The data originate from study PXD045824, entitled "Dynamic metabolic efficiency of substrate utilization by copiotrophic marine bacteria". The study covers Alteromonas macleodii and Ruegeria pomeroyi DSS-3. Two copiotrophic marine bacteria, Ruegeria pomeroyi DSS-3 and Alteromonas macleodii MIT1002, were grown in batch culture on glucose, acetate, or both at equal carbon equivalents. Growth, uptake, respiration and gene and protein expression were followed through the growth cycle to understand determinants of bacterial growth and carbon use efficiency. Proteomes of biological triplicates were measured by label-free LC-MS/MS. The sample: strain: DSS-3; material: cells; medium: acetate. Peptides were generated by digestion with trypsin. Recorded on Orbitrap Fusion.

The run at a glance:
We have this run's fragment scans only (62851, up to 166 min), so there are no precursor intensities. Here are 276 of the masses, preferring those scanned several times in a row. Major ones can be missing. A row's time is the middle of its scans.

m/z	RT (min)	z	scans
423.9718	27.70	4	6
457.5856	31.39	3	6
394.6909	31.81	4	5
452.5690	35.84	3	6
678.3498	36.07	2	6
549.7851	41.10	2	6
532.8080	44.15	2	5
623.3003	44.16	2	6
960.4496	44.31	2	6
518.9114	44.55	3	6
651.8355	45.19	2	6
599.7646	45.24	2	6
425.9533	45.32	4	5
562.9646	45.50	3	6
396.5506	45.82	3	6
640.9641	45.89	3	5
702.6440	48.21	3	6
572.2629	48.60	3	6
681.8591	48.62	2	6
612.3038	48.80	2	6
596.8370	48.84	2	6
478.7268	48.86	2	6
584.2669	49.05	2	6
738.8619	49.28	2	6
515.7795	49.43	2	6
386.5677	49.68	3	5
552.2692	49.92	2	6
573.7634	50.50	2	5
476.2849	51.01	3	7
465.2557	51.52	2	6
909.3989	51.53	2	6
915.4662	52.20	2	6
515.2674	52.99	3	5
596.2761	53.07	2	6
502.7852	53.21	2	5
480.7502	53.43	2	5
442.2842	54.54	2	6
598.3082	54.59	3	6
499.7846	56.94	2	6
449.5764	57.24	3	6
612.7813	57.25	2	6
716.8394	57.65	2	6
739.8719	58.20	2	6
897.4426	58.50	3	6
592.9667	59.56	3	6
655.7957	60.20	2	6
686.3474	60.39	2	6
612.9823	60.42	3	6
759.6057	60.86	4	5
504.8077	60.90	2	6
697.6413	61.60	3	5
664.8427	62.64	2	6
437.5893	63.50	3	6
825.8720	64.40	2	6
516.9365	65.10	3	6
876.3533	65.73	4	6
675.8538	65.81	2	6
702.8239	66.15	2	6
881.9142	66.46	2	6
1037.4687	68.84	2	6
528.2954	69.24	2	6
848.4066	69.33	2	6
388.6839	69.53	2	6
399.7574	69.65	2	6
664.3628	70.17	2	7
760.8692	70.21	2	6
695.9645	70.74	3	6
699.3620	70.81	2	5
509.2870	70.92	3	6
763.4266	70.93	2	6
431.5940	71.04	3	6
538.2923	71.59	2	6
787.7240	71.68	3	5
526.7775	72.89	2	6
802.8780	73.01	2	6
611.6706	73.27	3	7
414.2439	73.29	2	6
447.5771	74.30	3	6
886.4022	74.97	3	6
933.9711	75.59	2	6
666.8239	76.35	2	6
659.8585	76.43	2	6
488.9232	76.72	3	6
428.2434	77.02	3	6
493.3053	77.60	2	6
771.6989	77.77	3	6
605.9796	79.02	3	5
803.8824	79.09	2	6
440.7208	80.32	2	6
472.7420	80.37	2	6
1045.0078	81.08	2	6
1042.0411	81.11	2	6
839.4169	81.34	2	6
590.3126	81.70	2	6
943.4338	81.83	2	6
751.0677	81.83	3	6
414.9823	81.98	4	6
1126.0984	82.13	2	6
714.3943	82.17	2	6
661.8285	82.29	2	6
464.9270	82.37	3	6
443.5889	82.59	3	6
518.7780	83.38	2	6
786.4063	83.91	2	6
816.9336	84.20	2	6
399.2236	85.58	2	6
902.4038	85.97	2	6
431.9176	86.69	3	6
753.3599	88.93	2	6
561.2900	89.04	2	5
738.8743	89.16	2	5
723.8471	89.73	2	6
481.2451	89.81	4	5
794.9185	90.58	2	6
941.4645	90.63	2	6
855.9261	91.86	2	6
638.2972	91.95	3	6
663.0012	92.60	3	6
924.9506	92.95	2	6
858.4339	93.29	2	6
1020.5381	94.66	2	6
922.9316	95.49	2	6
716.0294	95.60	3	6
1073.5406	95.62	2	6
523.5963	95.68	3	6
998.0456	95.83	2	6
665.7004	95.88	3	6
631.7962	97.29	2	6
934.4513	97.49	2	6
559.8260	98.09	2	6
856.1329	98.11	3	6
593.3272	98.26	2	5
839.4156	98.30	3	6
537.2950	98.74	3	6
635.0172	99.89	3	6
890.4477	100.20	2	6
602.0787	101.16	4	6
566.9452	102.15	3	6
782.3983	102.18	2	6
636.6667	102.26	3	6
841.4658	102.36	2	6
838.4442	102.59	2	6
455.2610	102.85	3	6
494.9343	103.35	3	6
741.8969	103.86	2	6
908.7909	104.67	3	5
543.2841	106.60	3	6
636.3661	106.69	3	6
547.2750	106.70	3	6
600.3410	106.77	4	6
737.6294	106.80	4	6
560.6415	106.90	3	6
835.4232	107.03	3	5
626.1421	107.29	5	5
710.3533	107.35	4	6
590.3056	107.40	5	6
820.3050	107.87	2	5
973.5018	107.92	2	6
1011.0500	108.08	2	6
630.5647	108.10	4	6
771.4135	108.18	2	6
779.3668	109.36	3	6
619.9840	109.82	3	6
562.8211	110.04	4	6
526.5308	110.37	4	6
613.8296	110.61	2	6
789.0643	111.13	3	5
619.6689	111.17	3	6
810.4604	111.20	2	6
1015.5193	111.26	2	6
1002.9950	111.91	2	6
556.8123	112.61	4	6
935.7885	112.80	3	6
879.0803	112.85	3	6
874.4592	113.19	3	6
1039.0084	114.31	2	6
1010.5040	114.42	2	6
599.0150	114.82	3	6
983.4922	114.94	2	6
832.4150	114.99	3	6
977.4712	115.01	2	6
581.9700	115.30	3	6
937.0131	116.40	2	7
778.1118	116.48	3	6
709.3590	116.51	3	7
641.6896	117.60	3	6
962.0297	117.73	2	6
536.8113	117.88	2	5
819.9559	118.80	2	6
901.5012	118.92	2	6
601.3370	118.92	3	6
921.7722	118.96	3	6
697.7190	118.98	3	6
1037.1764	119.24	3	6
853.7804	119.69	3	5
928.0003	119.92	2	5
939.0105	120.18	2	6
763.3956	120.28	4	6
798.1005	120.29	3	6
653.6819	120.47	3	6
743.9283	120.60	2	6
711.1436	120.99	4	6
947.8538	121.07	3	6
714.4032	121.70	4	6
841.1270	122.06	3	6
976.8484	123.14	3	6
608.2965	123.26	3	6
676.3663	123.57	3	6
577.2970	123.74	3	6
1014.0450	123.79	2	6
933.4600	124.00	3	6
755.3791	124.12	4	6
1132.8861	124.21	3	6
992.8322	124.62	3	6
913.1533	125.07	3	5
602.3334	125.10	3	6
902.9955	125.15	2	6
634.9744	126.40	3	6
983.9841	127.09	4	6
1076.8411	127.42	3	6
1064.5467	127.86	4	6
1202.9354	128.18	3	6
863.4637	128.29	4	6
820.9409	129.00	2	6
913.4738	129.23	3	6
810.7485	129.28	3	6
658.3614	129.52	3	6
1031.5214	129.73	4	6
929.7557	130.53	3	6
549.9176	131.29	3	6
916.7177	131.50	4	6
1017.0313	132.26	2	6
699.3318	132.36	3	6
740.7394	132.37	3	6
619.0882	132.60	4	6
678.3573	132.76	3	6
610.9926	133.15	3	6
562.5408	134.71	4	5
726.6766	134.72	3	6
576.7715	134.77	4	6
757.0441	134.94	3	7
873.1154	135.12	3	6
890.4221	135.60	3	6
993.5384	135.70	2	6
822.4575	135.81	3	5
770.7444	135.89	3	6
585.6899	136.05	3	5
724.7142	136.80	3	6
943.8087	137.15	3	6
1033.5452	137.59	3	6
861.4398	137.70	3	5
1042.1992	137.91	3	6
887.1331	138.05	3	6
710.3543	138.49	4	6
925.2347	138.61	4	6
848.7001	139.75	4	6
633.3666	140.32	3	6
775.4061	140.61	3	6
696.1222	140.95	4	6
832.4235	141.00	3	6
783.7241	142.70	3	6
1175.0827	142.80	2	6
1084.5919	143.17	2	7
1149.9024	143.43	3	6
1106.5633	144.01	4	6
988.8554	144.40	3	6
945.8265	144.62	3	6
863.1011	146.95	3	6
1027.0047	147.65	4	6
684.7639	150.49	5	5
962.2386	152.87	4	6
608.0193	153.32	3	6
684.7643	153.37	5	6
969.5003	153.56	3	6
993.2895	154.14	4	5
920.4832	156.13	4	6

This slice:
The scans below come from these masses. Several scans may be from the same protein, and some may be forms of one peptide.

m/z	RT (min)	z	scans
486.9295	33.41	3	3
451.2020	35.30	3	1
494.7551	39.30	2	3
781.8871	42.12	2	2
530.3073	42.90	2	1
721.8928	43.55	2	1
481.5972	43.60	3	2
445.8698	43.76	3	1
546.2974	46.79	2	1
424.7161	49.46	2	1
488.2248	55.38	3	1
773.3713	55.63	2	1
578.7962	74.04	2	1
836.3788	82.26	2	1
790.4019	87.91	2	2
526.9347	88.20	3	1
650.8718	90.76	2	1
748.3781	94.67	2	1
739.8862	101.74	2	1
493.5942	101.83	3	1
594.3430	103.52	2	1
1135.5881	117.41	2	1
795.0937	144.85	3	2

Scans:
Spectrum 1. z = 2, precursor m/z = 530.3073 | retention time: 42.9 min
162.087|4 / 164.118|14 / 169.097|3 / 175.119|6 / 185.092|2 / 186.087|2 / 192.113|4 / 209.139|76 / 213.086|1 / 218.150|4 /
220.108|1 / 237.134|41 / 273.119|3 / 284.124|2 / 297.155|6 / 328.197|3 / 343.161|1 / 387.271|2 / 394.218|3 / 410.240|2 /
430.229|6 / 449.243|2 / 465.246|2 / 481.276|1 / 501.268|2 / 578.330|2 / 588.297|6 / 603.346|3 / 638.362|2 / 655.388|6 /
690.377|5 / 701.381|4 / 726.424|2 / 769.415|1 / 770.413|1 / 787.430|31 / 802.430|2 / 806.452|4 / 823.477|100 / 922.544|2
Annotated peaks:
169.10 internal PA
175.12 y1
209.14 a2
237.13 b2
297.16 internal PAQ
328.20 y6(2+)
410.24 internal PAQI
465.25 internal PAPAQ
481.28 internal PAQIA
578.33 internal PAPAQI
638.36 y6-NH3
655.39 y6
726.42 y7
806.45 y8-NH3
823.48 y8
922.54 y9
Sequence: HVPAPAQIAR
Match confidence: 0.99
Likely co-fragmented peptide: GTTTLSAPDAK/2 at m/z 531.28, with y2 218.15, y4 430.23, y5 501.27, y6 588.30, y7 701.38, y8 802.43

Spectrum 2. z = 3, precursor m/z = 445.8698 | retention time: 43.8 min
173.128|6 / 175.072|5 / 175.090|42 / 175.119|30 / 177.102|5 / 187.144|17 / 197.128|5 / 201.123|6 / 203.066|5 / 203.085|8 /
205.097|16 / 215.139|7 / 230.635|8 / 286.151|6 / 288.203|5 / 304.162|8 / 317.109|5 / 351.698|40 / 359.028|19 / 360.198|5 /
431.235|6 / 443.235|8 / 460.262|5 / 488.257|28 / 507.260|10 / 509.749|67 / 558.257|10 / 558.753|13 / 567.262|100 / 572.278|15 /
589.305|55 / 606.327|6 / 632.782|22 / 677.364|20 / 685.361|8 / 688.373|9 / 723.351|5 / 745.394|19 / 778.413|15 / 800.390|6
Annotated peaks:
175.07 internal DS-CO
175.09 a2
175.12 y1
203.07 internal DS
203.09 b2
230.64 y3(2+)
286.15 y2-H2O
304.16 y2
317.11 internal DSN
351.70 y5(2+)
443.24 y3-NH3
460.26 y3
509.75 y8(2+)
558.26 y9-H2O(2+)
558.75 y9-NH3(2+)
567.26 y9(2+)
572.28 y4-NH3
589.31 y4
632.78 y10(2+)
685.36 y5-NH3
800.39 y6-NH3
Sequence: AMDSNDLERER
Match confidence: 0.99
Likely co-fragmented peptide: FGVTGAGQR/2 at m/z 446.73, with b2 205.10, y3 360.20, y4 431.24, y5 488.26, y7 688.37, y8 745.39

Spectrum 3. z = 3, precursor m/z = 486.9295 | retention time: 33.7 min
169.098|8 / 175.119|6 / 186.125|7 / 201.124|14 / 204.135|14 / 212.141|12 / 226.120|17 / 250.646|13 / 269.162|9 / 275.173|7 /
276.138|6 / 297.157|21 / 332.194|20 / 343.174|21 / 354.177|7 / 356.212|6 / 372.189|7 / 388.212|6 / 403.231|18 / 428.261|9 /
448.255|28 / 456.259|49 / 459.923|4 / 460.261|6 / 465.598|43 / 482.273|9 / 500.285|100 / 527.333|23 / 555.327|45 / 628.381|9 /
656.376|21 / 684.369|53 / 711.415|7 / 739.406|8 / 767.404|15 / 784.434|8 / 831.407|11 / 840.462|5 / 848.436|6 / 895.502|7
Annotated peaks:
169.10 internal PA
186.13 y2-H2O
204.14 y2
226.12 internal PAG
250.65 y6(2+)
269.16 b5-H2O(2+)
275.17 y3
276.14 internal M[Oxidation]K
297.16 internal PAGA
332.19 y4
343.17 b3
354.18 internal PAGAG
356.21 y8-CH4SO(2+)
388.21 y8(2+)
403.23 y5
428.26 a4
456.26 b4
465.60 precursor-CH4SO(3+)
500.29 y6
527.33 a5
555.33 b5
628.38 y7
656.38 a6
684.37 b6
711.42 y8-CH4SO
767.40 b7-CH4SO
831.41 b7
840.46 y9-CH4SO
895.50 b8-CH4SO
Sequence: RGELVEM[Oxidation]KPAGAGK
Match confidence: 0.99

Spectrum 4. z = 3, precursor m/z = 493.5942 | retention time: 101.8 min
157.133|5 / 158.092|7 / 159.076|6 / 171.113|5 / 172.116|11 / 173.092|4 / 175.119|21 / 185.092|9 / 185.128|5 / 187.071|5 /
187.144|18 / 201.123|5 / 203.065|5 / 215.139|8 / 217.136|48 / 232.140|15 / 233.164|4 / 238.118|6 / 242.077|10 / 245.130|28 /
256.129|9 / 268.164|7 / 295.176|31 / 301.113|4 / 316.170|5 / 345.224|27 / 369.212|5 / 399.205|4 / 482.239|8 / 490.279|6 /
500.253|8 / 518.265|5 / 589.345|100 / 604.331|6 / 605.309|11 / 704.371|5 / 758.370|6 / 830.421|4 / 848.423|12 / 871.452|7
Annotated peaks:
157.13 internal LA-CO
158.09 y1-NH3
171.11 internal LG
173.09 internal AT
175.12 y1
185.13 internal LA
187.14 internal TL-CO
203.07 internal SD
215.14 internal TL
217.14 a2
232.14 y2
245.13 b2
295.18 y5(2+)
316.17 b3
345.22 y3
399.21 b4-H2O
500.25 b5-H2O
518.27 b5
589.35 y5
704.37 y6
830.42 y8-H2O
848.42 y8
Sequence: MLATTLGSDPFIGR
Match confidence: 0.99

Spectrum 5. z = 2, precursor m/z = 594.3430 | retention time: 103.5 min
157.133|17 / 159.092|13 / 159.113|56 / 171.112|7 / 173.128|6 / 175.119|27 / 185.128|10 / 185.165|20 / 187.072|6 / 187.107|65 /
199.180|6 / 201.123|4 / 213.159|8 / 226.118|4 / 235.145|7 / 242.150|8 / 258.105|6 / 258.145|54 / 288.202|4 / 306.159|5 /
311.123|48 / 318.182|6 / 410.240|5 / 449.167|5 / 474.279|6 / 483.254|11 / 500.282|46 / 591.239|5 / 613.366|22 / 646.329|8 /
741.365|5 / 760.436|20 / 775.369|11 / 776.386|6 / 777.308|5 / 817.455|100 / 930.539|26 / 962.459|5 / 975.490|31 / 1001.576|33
Annotated peaks:
157.13 internal AL-CO
159.11 a2
171.11 internal VA
175.12 y1
185.13 internal AL
187.11 b2
242.15 internal ALG
258.15 b3
318.18 internal LGF
410.24 b5-H2O
483.25 y4-NH3
500.28 y4
613.37 y5
760.44 y6
817.46 y7
930.54 y8
1001.58 y9
Sequence: SVALGFLPVER
Match confidence: 0.99

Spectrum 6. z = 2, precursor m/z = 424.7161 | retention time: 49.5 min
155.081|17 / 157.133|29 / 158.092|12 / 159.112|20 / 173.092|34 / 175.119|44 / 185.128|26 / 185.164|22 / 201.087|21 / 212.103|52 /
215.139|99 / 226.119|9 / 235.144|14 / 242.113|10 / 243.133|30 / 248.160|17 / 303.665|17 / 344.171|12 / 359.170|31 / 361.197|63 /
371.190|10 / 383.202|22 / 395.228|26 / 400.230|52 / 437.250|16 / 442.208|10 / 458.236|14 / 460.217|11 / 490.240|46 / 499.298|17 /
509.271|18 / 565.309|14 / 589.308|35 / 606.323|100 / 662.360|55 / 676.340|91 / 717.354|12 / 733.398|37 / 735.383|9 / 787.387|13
Annotated peaks:
155.08 b2-H2O
158.09 y1-NH3
173.09 b2
175.12 y1
242.11 b3-H2O
344.17 y2-NH3
361.20 y2
490.24 y3
589.31 y4
676.34 y5
Sequence: ATSVEWR
Match confidence: 0.99

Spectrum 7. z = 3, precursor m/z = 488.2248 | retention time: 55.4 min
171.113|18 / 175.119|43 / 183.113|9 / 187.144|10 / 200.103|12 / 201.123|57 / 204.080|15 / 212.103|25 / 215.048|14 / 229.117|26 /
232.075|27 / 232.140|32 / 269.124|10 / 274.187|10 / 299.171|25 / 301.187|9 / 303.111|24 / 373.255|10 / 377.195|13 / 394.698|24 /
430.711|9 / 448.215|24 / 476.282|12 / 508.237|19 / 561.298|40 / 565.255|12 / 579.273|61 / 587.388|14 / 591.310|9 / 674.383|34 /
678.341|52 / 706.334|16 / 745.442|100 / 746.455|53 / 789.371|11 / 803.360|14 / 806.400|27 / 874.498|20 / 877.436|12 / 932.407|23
Annotated peaks:
175.12 y1
274.19 y2
565.26 y4
803.36 y6
932.41 y7
Sequence: MGGATIETHC[Carbamidomethyl]MVR
Match confidence: 0.90
Likely co-fragmented peptide: AC[Carbamidomethyl]ALLTDGR/2 at m/z 488.75, with b2 232.08, y2 232.14, b3 303.11, y4 448.22, y5 561.30, y6 674.38

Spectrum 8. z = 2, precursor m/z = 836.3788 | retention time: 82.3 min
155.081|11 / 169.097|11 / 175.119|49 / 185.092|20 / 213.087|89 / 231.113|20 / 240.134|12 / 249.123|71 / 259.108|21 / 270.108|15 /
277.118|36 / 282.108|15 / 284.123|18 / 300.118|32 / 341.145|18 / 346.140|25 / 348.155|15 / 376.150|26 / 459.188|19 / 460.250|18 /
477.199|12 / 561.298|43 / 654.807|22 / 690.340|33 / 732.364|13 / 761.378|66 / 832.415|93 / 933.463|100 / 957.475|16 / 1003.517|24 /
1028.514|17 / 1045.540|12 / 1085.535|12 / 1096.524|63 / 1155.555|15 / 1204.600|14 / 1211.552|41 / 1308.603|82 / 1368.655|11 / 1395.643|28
Annotated peaks:
175.12 y1
185.09 internal SP
213.09 internal PD
249.12 a2
259.11 b2-H2O
277.12 b2
282.11 internal SPD-H2O
300.12 internal SPD
346.14 b3-H2O
376.15 internal PDY
460.25 y4
477.20 internal PDYT
561.30 y5
654.81 y12(2+)
690.34 y6
761.38 y7
832.42 y8
933.46 y9
1096.52 y10
1211.55 y11
1308.60 y12
1395.64 y13
Sequence: EFSPDYTAAETGLDR
Match confidence: 0.99

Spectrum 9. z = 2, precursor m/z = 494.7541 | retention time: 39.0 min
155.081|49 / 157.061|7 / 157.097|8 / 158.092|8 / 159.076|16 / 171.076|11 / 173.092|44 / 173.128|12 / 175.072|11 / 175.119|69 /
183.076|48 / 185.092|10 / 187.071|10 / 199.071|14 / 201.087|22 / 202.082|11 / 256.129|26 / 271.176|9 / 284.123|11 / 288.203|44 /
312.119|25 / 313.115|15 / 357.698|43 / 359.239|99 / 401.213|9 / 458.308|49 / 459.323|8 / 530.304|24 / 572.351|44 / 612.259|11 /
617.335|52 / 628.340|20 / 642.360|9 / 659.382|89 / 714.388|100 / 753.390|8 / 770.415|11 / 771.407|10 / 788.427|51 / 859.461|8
Annotated peaks:
158.09 y1-NH3
173.09 a2
175.12 y1
183.08 b2-H2O
201.09 b2
202.08 internal SN
271.18 y2-NH3
288.20 y2
312.12 b3-H2O
359.24 y3
458.31 y4
572.35 y5
612.26 b6-H2O
642.36 y6-NH3
659.38 y6
770.42 y7-H2O
788.43 y7
859.46 y8
Sequence: EAESNVAIR
Match confidence: 0.99

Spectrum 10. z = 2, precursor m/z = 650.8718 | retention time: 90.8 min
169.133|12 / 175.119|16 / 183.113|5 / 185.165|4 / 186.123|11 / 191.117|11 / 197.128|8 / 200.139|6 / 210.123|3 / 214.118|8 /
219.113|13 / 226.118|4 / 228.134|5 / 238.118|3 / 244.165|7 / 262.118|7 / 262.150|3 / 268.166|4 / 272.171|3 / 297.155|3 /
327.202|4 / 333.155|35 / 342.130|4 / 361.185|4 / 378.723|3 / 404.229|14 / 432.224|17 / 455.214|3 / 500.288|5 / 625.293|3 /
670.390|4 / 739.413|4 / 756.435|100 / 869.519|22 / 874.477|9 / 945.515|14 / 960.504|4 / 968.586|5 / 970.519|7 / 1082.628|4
Annotated peaks:
175.12 y1
186.12 internal NV-CO
191.12 a2
214.12 internal NV
219.11 b2
226.12 internal PQ
262.12 internal FN
297.16 internal PQA
327.20 internal NVI
333.16 b3
361.19 internal FNV
378.72 y7(2+)
404.23 a4
432.22 b4
739.41 y7-NH3
756.44 y7
869.52 y8
968.59 y9
1082.63 y10
Sequence: AFNVIPQAATIR
Match confidence: 0.90

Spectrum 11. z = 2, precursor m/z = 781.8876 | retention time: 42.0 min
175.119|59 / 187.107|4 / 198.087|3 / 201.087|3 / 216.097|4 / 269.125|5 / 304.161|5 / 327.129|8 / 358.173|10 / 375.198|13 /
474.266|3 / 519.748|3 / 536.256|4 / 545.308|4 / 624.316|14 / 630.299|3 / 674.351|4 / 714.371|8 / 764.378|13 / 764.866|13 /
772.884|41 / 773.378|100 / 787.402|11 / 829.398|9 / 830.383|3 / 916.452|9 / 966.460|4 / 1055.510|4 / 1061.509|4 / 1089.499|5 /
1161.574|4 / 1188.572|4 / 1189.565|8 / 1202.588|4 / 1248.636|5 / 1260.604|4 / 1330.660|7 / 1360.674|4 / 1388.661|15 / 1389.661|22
Annotated peaks:
175.12 y1
198.09 b2-H2O
201.09 internal AE
216.10 b2
304.16 y2
327.13 b4-NH3
358.17 y3-NH3
375.20 y3
474.27 y4
536.26 b10-H2O(2+)
545.31 y5
772.88 precursor-H2O(2+)
773.38 precursor-NH3(2+)
787.40 y7
916.45 y8
1055.51 y9-NH3
1061.51 a10
1089.50 b10
1188.57 b11
1202.59 y10-NH3
1330.66 y12-NH3
1388.66 b13
1389.66 b13 isotope
Sequence: QSGAFRENQAVAER
Match confidence: 0.99

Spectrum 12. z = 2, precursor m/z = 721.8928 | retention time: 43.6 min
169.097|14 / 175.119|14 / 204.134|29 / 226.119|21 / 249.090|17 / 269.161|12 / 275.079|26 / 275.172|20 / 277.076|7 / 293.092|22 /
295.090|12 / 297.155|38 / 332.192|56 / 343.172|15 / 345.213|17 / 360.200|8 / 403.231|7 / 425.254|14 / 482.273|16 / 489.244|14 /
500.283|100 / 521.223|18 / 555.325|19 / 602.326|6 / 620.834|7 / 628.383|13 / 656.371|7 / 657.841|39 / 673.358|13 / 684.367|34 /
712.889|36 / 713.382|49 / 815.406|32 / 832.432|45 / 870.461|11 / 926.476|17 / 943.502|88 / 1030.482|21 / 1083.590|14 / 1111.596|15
Relative to scan 3, this peptide measures about 16.00 Da lighter. Shared peaks include scan 3's b5, b6, y2, y3, y4, y5, y6 and y7. Shifted by that mass: that scan's b7 to 815.41.
Annotated peaks:
169.10 internal PA
204.13 y2
226.12 internal PAG
275.17 y3
297.16 internal PAGA
332.19 y4
343.17 b3
403.23 y5
500.28 y6
555.33 b5
628.38 y7
656.37 a6
684.37 b6
712.89 precursor-H2O(2+)
713.38 precursor-NH3(2+)
815.41 b7
926.48 b8-NH3
943.50 b8
1083.59 y11-NH3
1111.60 b10
Sequence: RGELVEMKPAGAGK
Match confidence: 0.99

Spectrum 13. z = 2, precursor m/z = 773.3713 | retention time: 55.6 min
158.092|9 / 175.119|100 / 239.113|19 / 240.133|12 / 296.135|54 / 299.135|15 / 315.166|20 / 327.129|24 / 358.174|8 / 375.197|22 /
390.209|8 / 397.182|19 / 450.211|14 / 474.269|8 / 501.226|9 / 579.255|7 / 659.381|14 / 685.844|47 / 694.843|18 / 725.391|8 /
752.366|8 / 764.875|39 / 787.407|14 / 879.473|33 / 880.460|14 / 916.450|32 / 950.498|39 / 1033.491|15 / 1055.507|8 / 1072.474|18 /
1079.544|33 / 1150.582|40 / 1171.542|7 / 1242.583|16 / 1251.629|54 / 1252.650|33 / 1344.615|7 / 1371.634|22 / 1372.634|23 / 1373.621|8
Relative to scan 11, the neutral mass is about 17.03 Da lighter. The peaks in common include scan 11's y1, y3, y4, y7 and y8. Shifted by that mass: that scan's b10 to 1072.47, b11 to 1171.54, b13 to 1371.63.
Annotated peaks:
158.09 y1-NH3
175.12 y1
299.14 a4
327.13 b4
358.17 y3-NH3
375.20 y3
450.21 y8-NH3(2+)
474.27 y4
501.23 b9(2+)
764.88 precursor-NH3(2+)
787.41 y7
916.45 y8
1055.51 y9-NH3
1072.47 b10
1171.54 b11
1242.58 b12
1371.63 b13
1372.63 b13 isotope
Sequence: [Gln->pyro-Glu]-QSGAFRENQAVAER
Match confidence: 0.99
Likely co-fragmented peptide: TGHTAEAGYGLVGSAR/2 at m/z 773.88, with b3 296.14, y4 390.21, b4 397.18, y7 659.38, y9 879.47, y11 1079.54, y12 1150.58, y13 1251.63

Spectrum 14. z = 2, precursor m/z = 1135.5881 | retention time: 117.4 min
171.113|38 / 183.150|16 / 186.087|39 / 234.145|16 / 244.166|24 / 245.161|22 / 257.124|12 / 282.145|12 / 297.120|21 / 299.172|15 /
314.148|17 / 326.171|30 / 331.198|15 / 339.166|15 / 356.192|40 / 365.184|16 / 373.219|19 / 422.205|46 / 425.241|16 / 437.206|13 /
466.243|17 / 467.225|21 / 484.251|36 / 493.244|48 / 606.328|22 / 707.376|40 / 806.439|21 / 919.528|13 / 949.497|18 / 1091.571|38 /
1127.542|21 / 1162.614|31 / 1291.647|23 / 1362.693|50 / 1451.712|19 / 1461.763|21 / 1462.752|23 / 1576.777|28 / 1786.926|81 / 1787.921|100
Annotated peaks:
171.11 b2
186.09 internal GQ
234.15 y2
257.12 internal QQ
299.17 internal LGQ
314.15 internal GQQ
326.17 internal PID
339.17 b4-NH3
356.19 b4
365.18 y3
422.21 y4
425.24 internal PIDV
466.24 b5-H2O
467.23 b5-NH3
484.25 b5
493.24 y5
606.33 y6
707.38 y7
806.44 y8
919.53 y9
1091.57 y11
1162.61 y12
1291.65 y13
1362.69 y14
1461.76 y15
1576.78 y16
1786.93 y18
1787.92 y18 isotope
Sequence: GLGQQPIDVAEAGDIVTIAGMSK
Match confidence: 0.99

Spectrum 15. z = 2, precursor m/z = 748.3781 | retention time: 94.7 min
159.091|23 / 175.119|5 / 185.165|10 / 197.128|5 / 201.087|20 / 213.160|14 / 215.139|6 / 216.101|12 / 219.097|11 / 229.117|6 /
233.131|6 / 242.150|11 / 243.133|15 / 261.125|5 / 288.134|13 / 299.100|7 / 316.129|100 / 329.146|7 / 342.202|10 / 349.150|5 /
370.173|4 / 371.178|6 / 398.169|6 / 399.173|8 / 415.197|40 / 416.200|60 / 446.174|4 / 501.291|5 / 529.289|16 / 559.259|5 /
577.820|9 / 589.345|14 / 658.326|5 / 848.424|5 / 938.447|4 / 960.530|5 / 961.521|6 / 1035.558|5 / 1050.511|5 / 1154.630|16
Annotated peaks:
175.12 y1
197.13 b2-CH4SO
233.13 a2
261.13 b2
415.20 b4-H2O
416.20 y8-NH3(2+)
589.35 y5
848.42 y8
961.52 y9
Sequence: M[Oxidation]LATTLGSDPFIGR via the M+1 peak
Match confidence: 0.45

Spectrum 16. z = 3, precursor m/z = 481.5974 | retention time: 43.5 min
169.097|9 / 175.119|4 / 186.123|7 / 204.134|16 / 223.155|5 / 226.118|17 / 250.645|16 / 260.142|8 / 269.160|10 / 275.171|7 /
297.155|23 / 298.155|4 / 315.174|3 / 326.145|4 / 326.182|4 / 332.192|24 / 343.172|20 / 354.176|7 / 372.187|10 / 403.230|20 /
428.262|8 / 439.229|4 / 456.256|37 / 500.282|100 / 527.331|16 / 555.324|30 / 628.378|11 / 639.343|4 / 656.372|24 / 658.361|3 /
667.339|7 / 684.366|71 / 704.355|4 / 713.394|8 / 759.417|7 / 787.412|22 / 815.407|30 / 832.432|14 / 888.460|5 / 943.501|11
The same neutral mass as scan 12, in a different charge state and at about the same time. Recurring here: that scan's b7, b8, y2, y3, y4, y5, y6 and y7.
Annotated peaks:
169.10 internal PA
186.12 y2-H2O
204.13 y2
226.12 internal PAG
250.65 y6(2+)
260.14 internal MK
269.16 b5-H2O(2+)
275.17 y3
297.16 internal PAGA
315.17 a3
326.15 b3-NH3
332.19 y4
343.17 b3
354.18 internal PAGAG
403.23 y5
428.26 a4
439.23 b4-NH3
456.26 b4
500.28 y6
527.33 a5
555.32 b5
628.38 y7
656.37 a6
667.34 b6-NH3
684.37 b6
759.42 y8
787.41 a7
815.41 b7
888.46 y9
943.50 b8
Sequence: RGELVEMKPAGAGK
Match confidence: 0.99

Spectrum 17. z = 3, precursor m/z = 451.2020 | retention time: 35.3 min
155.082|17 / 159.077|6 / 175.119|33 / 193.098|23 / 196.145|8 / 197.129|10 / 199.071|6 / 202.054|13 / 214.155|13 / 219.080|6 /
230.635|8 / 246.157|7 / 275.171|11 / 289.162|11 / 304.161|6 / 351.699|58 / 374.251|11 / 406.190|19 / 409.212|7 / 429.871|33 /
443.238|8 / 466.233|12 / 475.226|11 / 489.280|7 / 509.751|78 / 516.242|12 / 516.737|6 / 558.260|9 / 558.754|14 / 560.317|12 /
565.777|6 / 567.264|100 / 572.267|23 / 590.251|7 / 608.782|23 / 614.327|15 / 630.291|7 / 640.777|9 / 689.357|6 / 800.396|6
Compared with scan 2, this peptide measures about 16.00 Da heavier. Recurring here: scan 2's y1, y2, y3(2+), y5(2+), y8(2+) and y9(2+). Shifted by that mass, divided by the ion's charge: that scan's b2 to 219.08, y10(2+) to 640.78.
Annotated peaks:
155.08 b2-CH4SO
175.12 y1
219.08 b2
230.64 y3(2+)
304.16 y2
351.70 y5(2+)
409.21 y6(2+)
429.87 precursor-CH4SO(3+)
443.24 y3-NH3
466.23 y7(2+)
509.75 y8(2+)
558.26 y9-H2O(2+)
558.75 y9-NH3(2+)
567.26 y9(2+)
608.78 y10-CH4SO(2+)
640.78 y10(2+)
800.40 y6-NH3
Sequence: AM[Oxidation]DSNDLERER
Match confidence: 0.99

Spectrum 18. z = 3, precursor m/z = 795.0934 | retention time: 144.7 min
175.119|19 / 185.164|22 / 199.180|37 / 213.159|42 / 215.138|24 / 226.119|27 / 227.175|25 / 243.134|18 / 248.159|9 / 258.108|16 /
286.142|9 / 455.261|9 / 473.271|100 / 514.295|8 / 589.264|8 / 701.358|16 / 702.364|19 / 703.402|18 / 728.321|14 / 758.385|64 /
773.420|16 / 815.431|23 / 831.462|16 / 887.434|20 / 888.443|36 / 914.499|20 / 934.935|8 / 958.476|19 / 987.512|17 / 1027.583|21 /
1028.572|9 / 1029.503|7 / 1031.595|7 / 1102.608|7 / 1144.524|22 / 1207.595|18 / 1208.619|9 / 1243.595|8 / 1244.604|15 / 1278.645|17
Annotated peaks:
185.16 internal VL-CO
199.18 a2
213.16 internal VL
226.12 internal PQ
227.18 b2
248.16 y2
258.11 internal DAA
286.14 internal VDA
455.26 y4-H2O
473.27 y4
701.36 y6
758.39 y7
815.43 b8
887.43 y8
914.50 b9
1027.58 b10
1029.50 y10
1144.52 y11
1243.60 y12
Sequence: ILSMVDGVVLLVDAAEGPMPQTK
Match confidence: 0.99

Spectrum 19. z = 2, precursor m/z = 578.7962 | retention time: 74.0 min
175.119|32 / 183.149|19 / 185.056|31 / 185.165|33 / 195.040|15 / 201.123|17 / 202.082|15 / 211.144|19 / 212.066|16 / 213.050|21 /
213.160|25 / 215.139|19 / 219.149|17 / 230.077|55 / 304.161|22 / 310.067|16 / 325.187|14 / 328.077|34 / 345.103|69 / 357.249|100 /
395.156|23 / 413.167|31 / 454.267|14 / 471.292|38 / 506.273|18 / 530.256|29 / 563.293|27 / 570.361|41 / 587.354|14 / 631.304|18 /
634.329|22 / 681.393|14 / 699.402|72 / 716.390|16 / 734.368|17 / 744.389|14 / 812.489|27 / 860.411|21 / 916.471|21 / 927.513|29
Annotated peaks:
183.15 internal PL-CO
202.08 a2
211.14 internal PL
212.07 b2-H2O
213.05 b2-NH3
230.08 b2
325.19 internal NPL
328.08 b3-NH3
345.10 b3
357.25 y3
454.27 y4-NH3
471.29 y4
570.36 y5
681.39 y6-H2O
699.40 y6
812.49 y7
927.51 y8
Sequence: DNDLEVNPLK
Match confidence: 0.99

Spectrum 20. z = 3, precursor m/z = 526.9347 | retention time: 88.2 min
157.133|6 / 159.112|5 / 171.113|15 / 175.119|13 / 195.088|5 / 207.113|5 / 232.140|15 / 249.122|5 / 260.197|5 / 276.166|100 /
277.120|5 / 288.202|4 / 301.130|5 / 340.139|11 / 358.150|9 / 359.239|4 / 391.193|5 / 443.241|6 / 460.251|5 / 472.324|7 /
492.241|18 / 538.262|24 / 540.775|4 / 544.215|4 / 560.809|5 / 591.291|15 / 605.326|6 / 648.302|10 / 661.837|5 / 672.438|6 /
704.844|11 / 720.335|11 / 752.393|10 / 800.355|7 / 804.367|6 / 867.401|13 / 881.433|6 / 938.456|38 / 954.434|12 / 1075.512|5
Annotated peaks:
171.11 b2
175.12 y1
195.09 internal HG
249.12 internal EF-CO
276.17 y2
277.12 internal EF
301.13 internal YH
358.15 internal GYH
391.19 y3
492.24 y4
538.26 y9(2+)
605.33 y5
648.30 y11(2+)
704.84 y12(2+)
752.39 y6
881.43 y7
938.46 y8
1075.51 y9
Sequence: GLIGYHGEFLTDTR
Match confidence: 0.99
Likely co-fragmented peptide: VSFEMLDGR/2 at m/z 527.25, with y2 232.14, y4 460.25, y5 591.29, y6 720.34, y7 867.40, y8 954.43

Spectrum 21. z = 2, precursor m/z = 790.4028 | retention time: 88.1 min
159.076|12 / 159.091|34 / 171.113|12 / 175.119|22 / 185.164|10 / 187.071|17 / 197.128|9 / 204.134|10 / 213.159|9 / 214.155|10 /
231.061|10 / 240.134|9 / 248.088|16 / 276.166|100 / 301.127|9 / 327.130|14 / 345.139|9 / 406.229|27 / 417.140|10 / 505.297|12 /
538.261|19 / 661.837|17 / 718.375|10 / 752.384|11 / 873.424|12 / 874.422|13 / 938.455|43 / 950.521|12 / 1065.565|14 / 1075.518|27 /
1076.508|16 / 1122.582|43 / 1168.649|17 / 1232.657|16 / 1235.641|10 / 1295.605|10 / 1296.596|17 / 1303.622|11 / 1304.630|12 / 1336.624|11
Annotated peaks:
171.11 b2
175.12 y1
276.17 y2
538.26 y9(2+)
752.38 y6
938.46 y8
1075.52 y9
1295.61 y11
1303.62 b12
1304.63 b12 isotope
Sequence: GLIGYHGEFLTDTR via the M+1 peak
Match confidence: 0.99

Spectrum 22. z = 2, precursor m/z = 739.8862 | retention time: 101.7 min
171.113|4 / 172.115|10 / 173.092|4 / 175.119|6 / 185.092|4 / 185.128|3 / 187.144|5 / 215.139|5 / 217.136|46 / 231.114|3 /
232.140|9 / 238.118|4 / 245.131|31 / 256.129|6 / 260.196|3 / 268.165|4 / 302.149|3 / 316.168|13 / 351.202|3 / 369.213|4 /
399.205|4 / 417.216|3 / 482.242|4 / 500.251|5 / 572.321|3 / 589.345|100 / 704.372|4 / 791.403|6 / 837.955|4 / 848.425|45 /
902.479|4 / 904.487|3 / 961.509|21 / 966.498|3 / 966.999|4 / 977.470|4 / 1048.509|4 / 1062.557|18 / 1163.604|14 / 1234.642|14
Same neutral mass as scan 4, in a different charge state and at about the same time. Recurring here: that scan's b2, b3, y1, y2, y5, y6 and y8.
Annotated peaks:
171.11 internal LG
173.09 internal AT
175.12 y1
185.13 internal LA
187.14 internal TL-CO
215.14 internal TL
217.14 a2
232.14 y2
245.13 b2
316.17 b3
399.21 b4-H2O
417.22 b4
500.25 b5-H2O
572.32 y5-NH3
589.35 y5
704.37 y6
791.40 y7
848.43 y8
961.51 y9
1062.56 y10
1163.60 y11
1234.64 y12
Sequence: MLATTLGSDPFIGR
Match confidence: 0.99

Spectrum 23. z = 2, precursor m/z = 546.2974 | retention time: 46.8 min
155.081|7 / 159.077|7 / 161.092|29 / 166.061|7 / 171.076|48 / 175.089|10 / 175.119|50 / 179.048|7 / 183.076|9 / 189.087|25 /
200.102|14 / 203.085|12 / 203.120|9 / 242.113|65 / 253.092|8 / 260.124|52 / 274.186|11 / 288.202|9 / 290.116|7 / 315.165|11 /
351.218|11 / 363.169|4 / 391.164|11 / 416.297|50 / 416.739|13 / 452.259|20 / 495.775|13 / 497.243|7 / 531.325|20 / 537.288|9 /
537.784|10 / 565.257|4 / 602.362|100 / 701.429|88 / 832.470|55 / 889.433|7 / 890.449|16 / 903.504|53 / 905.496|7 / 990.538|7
Annotated peaks:
159.08 internal SA
161.09 a2
171.08 b2-H2O
175.09 internal AM-CO
175.12 y1
189.09 b2
203.09 internal AM
242.11 b3-H2O
260.12 b3
288.20 y2
290.12 internal SAM
315.17 internal ADK
351.22 y6(2+)
363.17 a4
391.16 b4
416.30 y3
416.74 y7(2+)
452.26 y8(2+)
495.78 y9(2+)
531.33 y4
537.29 precursor-H2O(2+)
537.78 precursor-NH3(2+)
602.36 y5
701.43 y6
832.47 y7
903.50 y8
990.54 y9
Sequence: TSAMVADKLR
Match confidence: 0.99

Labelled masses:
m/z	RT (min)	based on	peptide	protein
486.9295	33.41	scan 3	RGELVEM[Oxidation]KPAGAGK	typA
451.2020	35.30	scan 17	AM[Oxidation]DSNDLERER	typA
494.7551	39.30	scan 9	EAESNVAIR	typA
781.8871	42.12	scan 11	QSGAFRENQAVAER	typA
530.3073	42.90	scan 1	HVPAPAQIAR	typA
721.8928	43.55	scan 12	RGELVEMKPAGAGK	typA
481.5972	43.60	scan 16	RGELVEMKPAGAGK	typA
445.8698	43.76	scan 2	AMDSNDLERER	typA
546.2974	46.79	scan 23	TSAMVADKLR	Amidohydrolase family protein (Q5LPN8)
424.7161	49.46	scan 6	ATSVEWR	typA
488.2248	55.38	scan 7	MGGATIETHC[Carbamidomethyl]MVR	Aminomethyl transferase family protein (Q5LSY6)
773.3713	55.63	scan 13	[Gln->pyro-Glu]-QSGAFRENQAVAER	typA
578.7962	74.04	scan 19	DNDLEVNPLK	typA
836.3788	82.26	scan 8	EFSPDYTAAETGLDR	Aminomethyl transferase family protein (Q5LSY6)
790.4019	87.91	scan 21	GLIGYHGEFLTDTR via the M+1 peak	typA
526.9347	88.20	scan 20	GLIGYHGEFLTDTR	typA
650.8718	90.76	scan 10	AFNVIPQAATIR	Amidohydrolase family protein (Q5LPN8)
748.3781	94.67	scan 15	M[Oxidation]LATTLGSDPFIGR via the M+1 peak (only a guess)	typA, if the peptide is right
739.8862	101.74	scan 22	MLATTLGSDPFIGR	typA
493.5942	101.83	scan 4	MLATTLGSDPFIGR	typA
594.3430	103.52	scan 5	SVALGFLPVER	Aminomethyl transferase family protein (Q5LSY6)
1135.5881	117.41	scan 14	GLGQQPIDVAEAGDIVTIAGMSK	typA
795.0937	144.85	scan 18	ILSMVDGVVLLVDAAEGPMPQTK	typA

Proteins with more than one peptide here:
- Scans 1, 2, 3, 4, 6, 9, 11, 12, 13, 14, 16, 17, 18, 19, 20, 21 and 22: 11 peptides of Large ribosomal subunit assembly factor BipA (typA, Q5LRU3). These scans cover residues 26-50, 58-64, 86-108, 191-200, 207-220, 260-282, 339-347, 425-438, 449-462 and 531-540 of its 606 residues. Scan 15 may belong here too.
- Scans 5, 7 and 8: 3 peptides of Aminomethyl transferase family protein (SPO1628, Q5LSY6). These scans cover residues 163-175, 675-689 and 757-767 of its 802 residues.
- Scans 10 and 23: 2 peptides of Amidohydrolase family protein (SPO2810, Q5LPN8). These scans cover residues 34-43 and 247-258 of its 387 residues.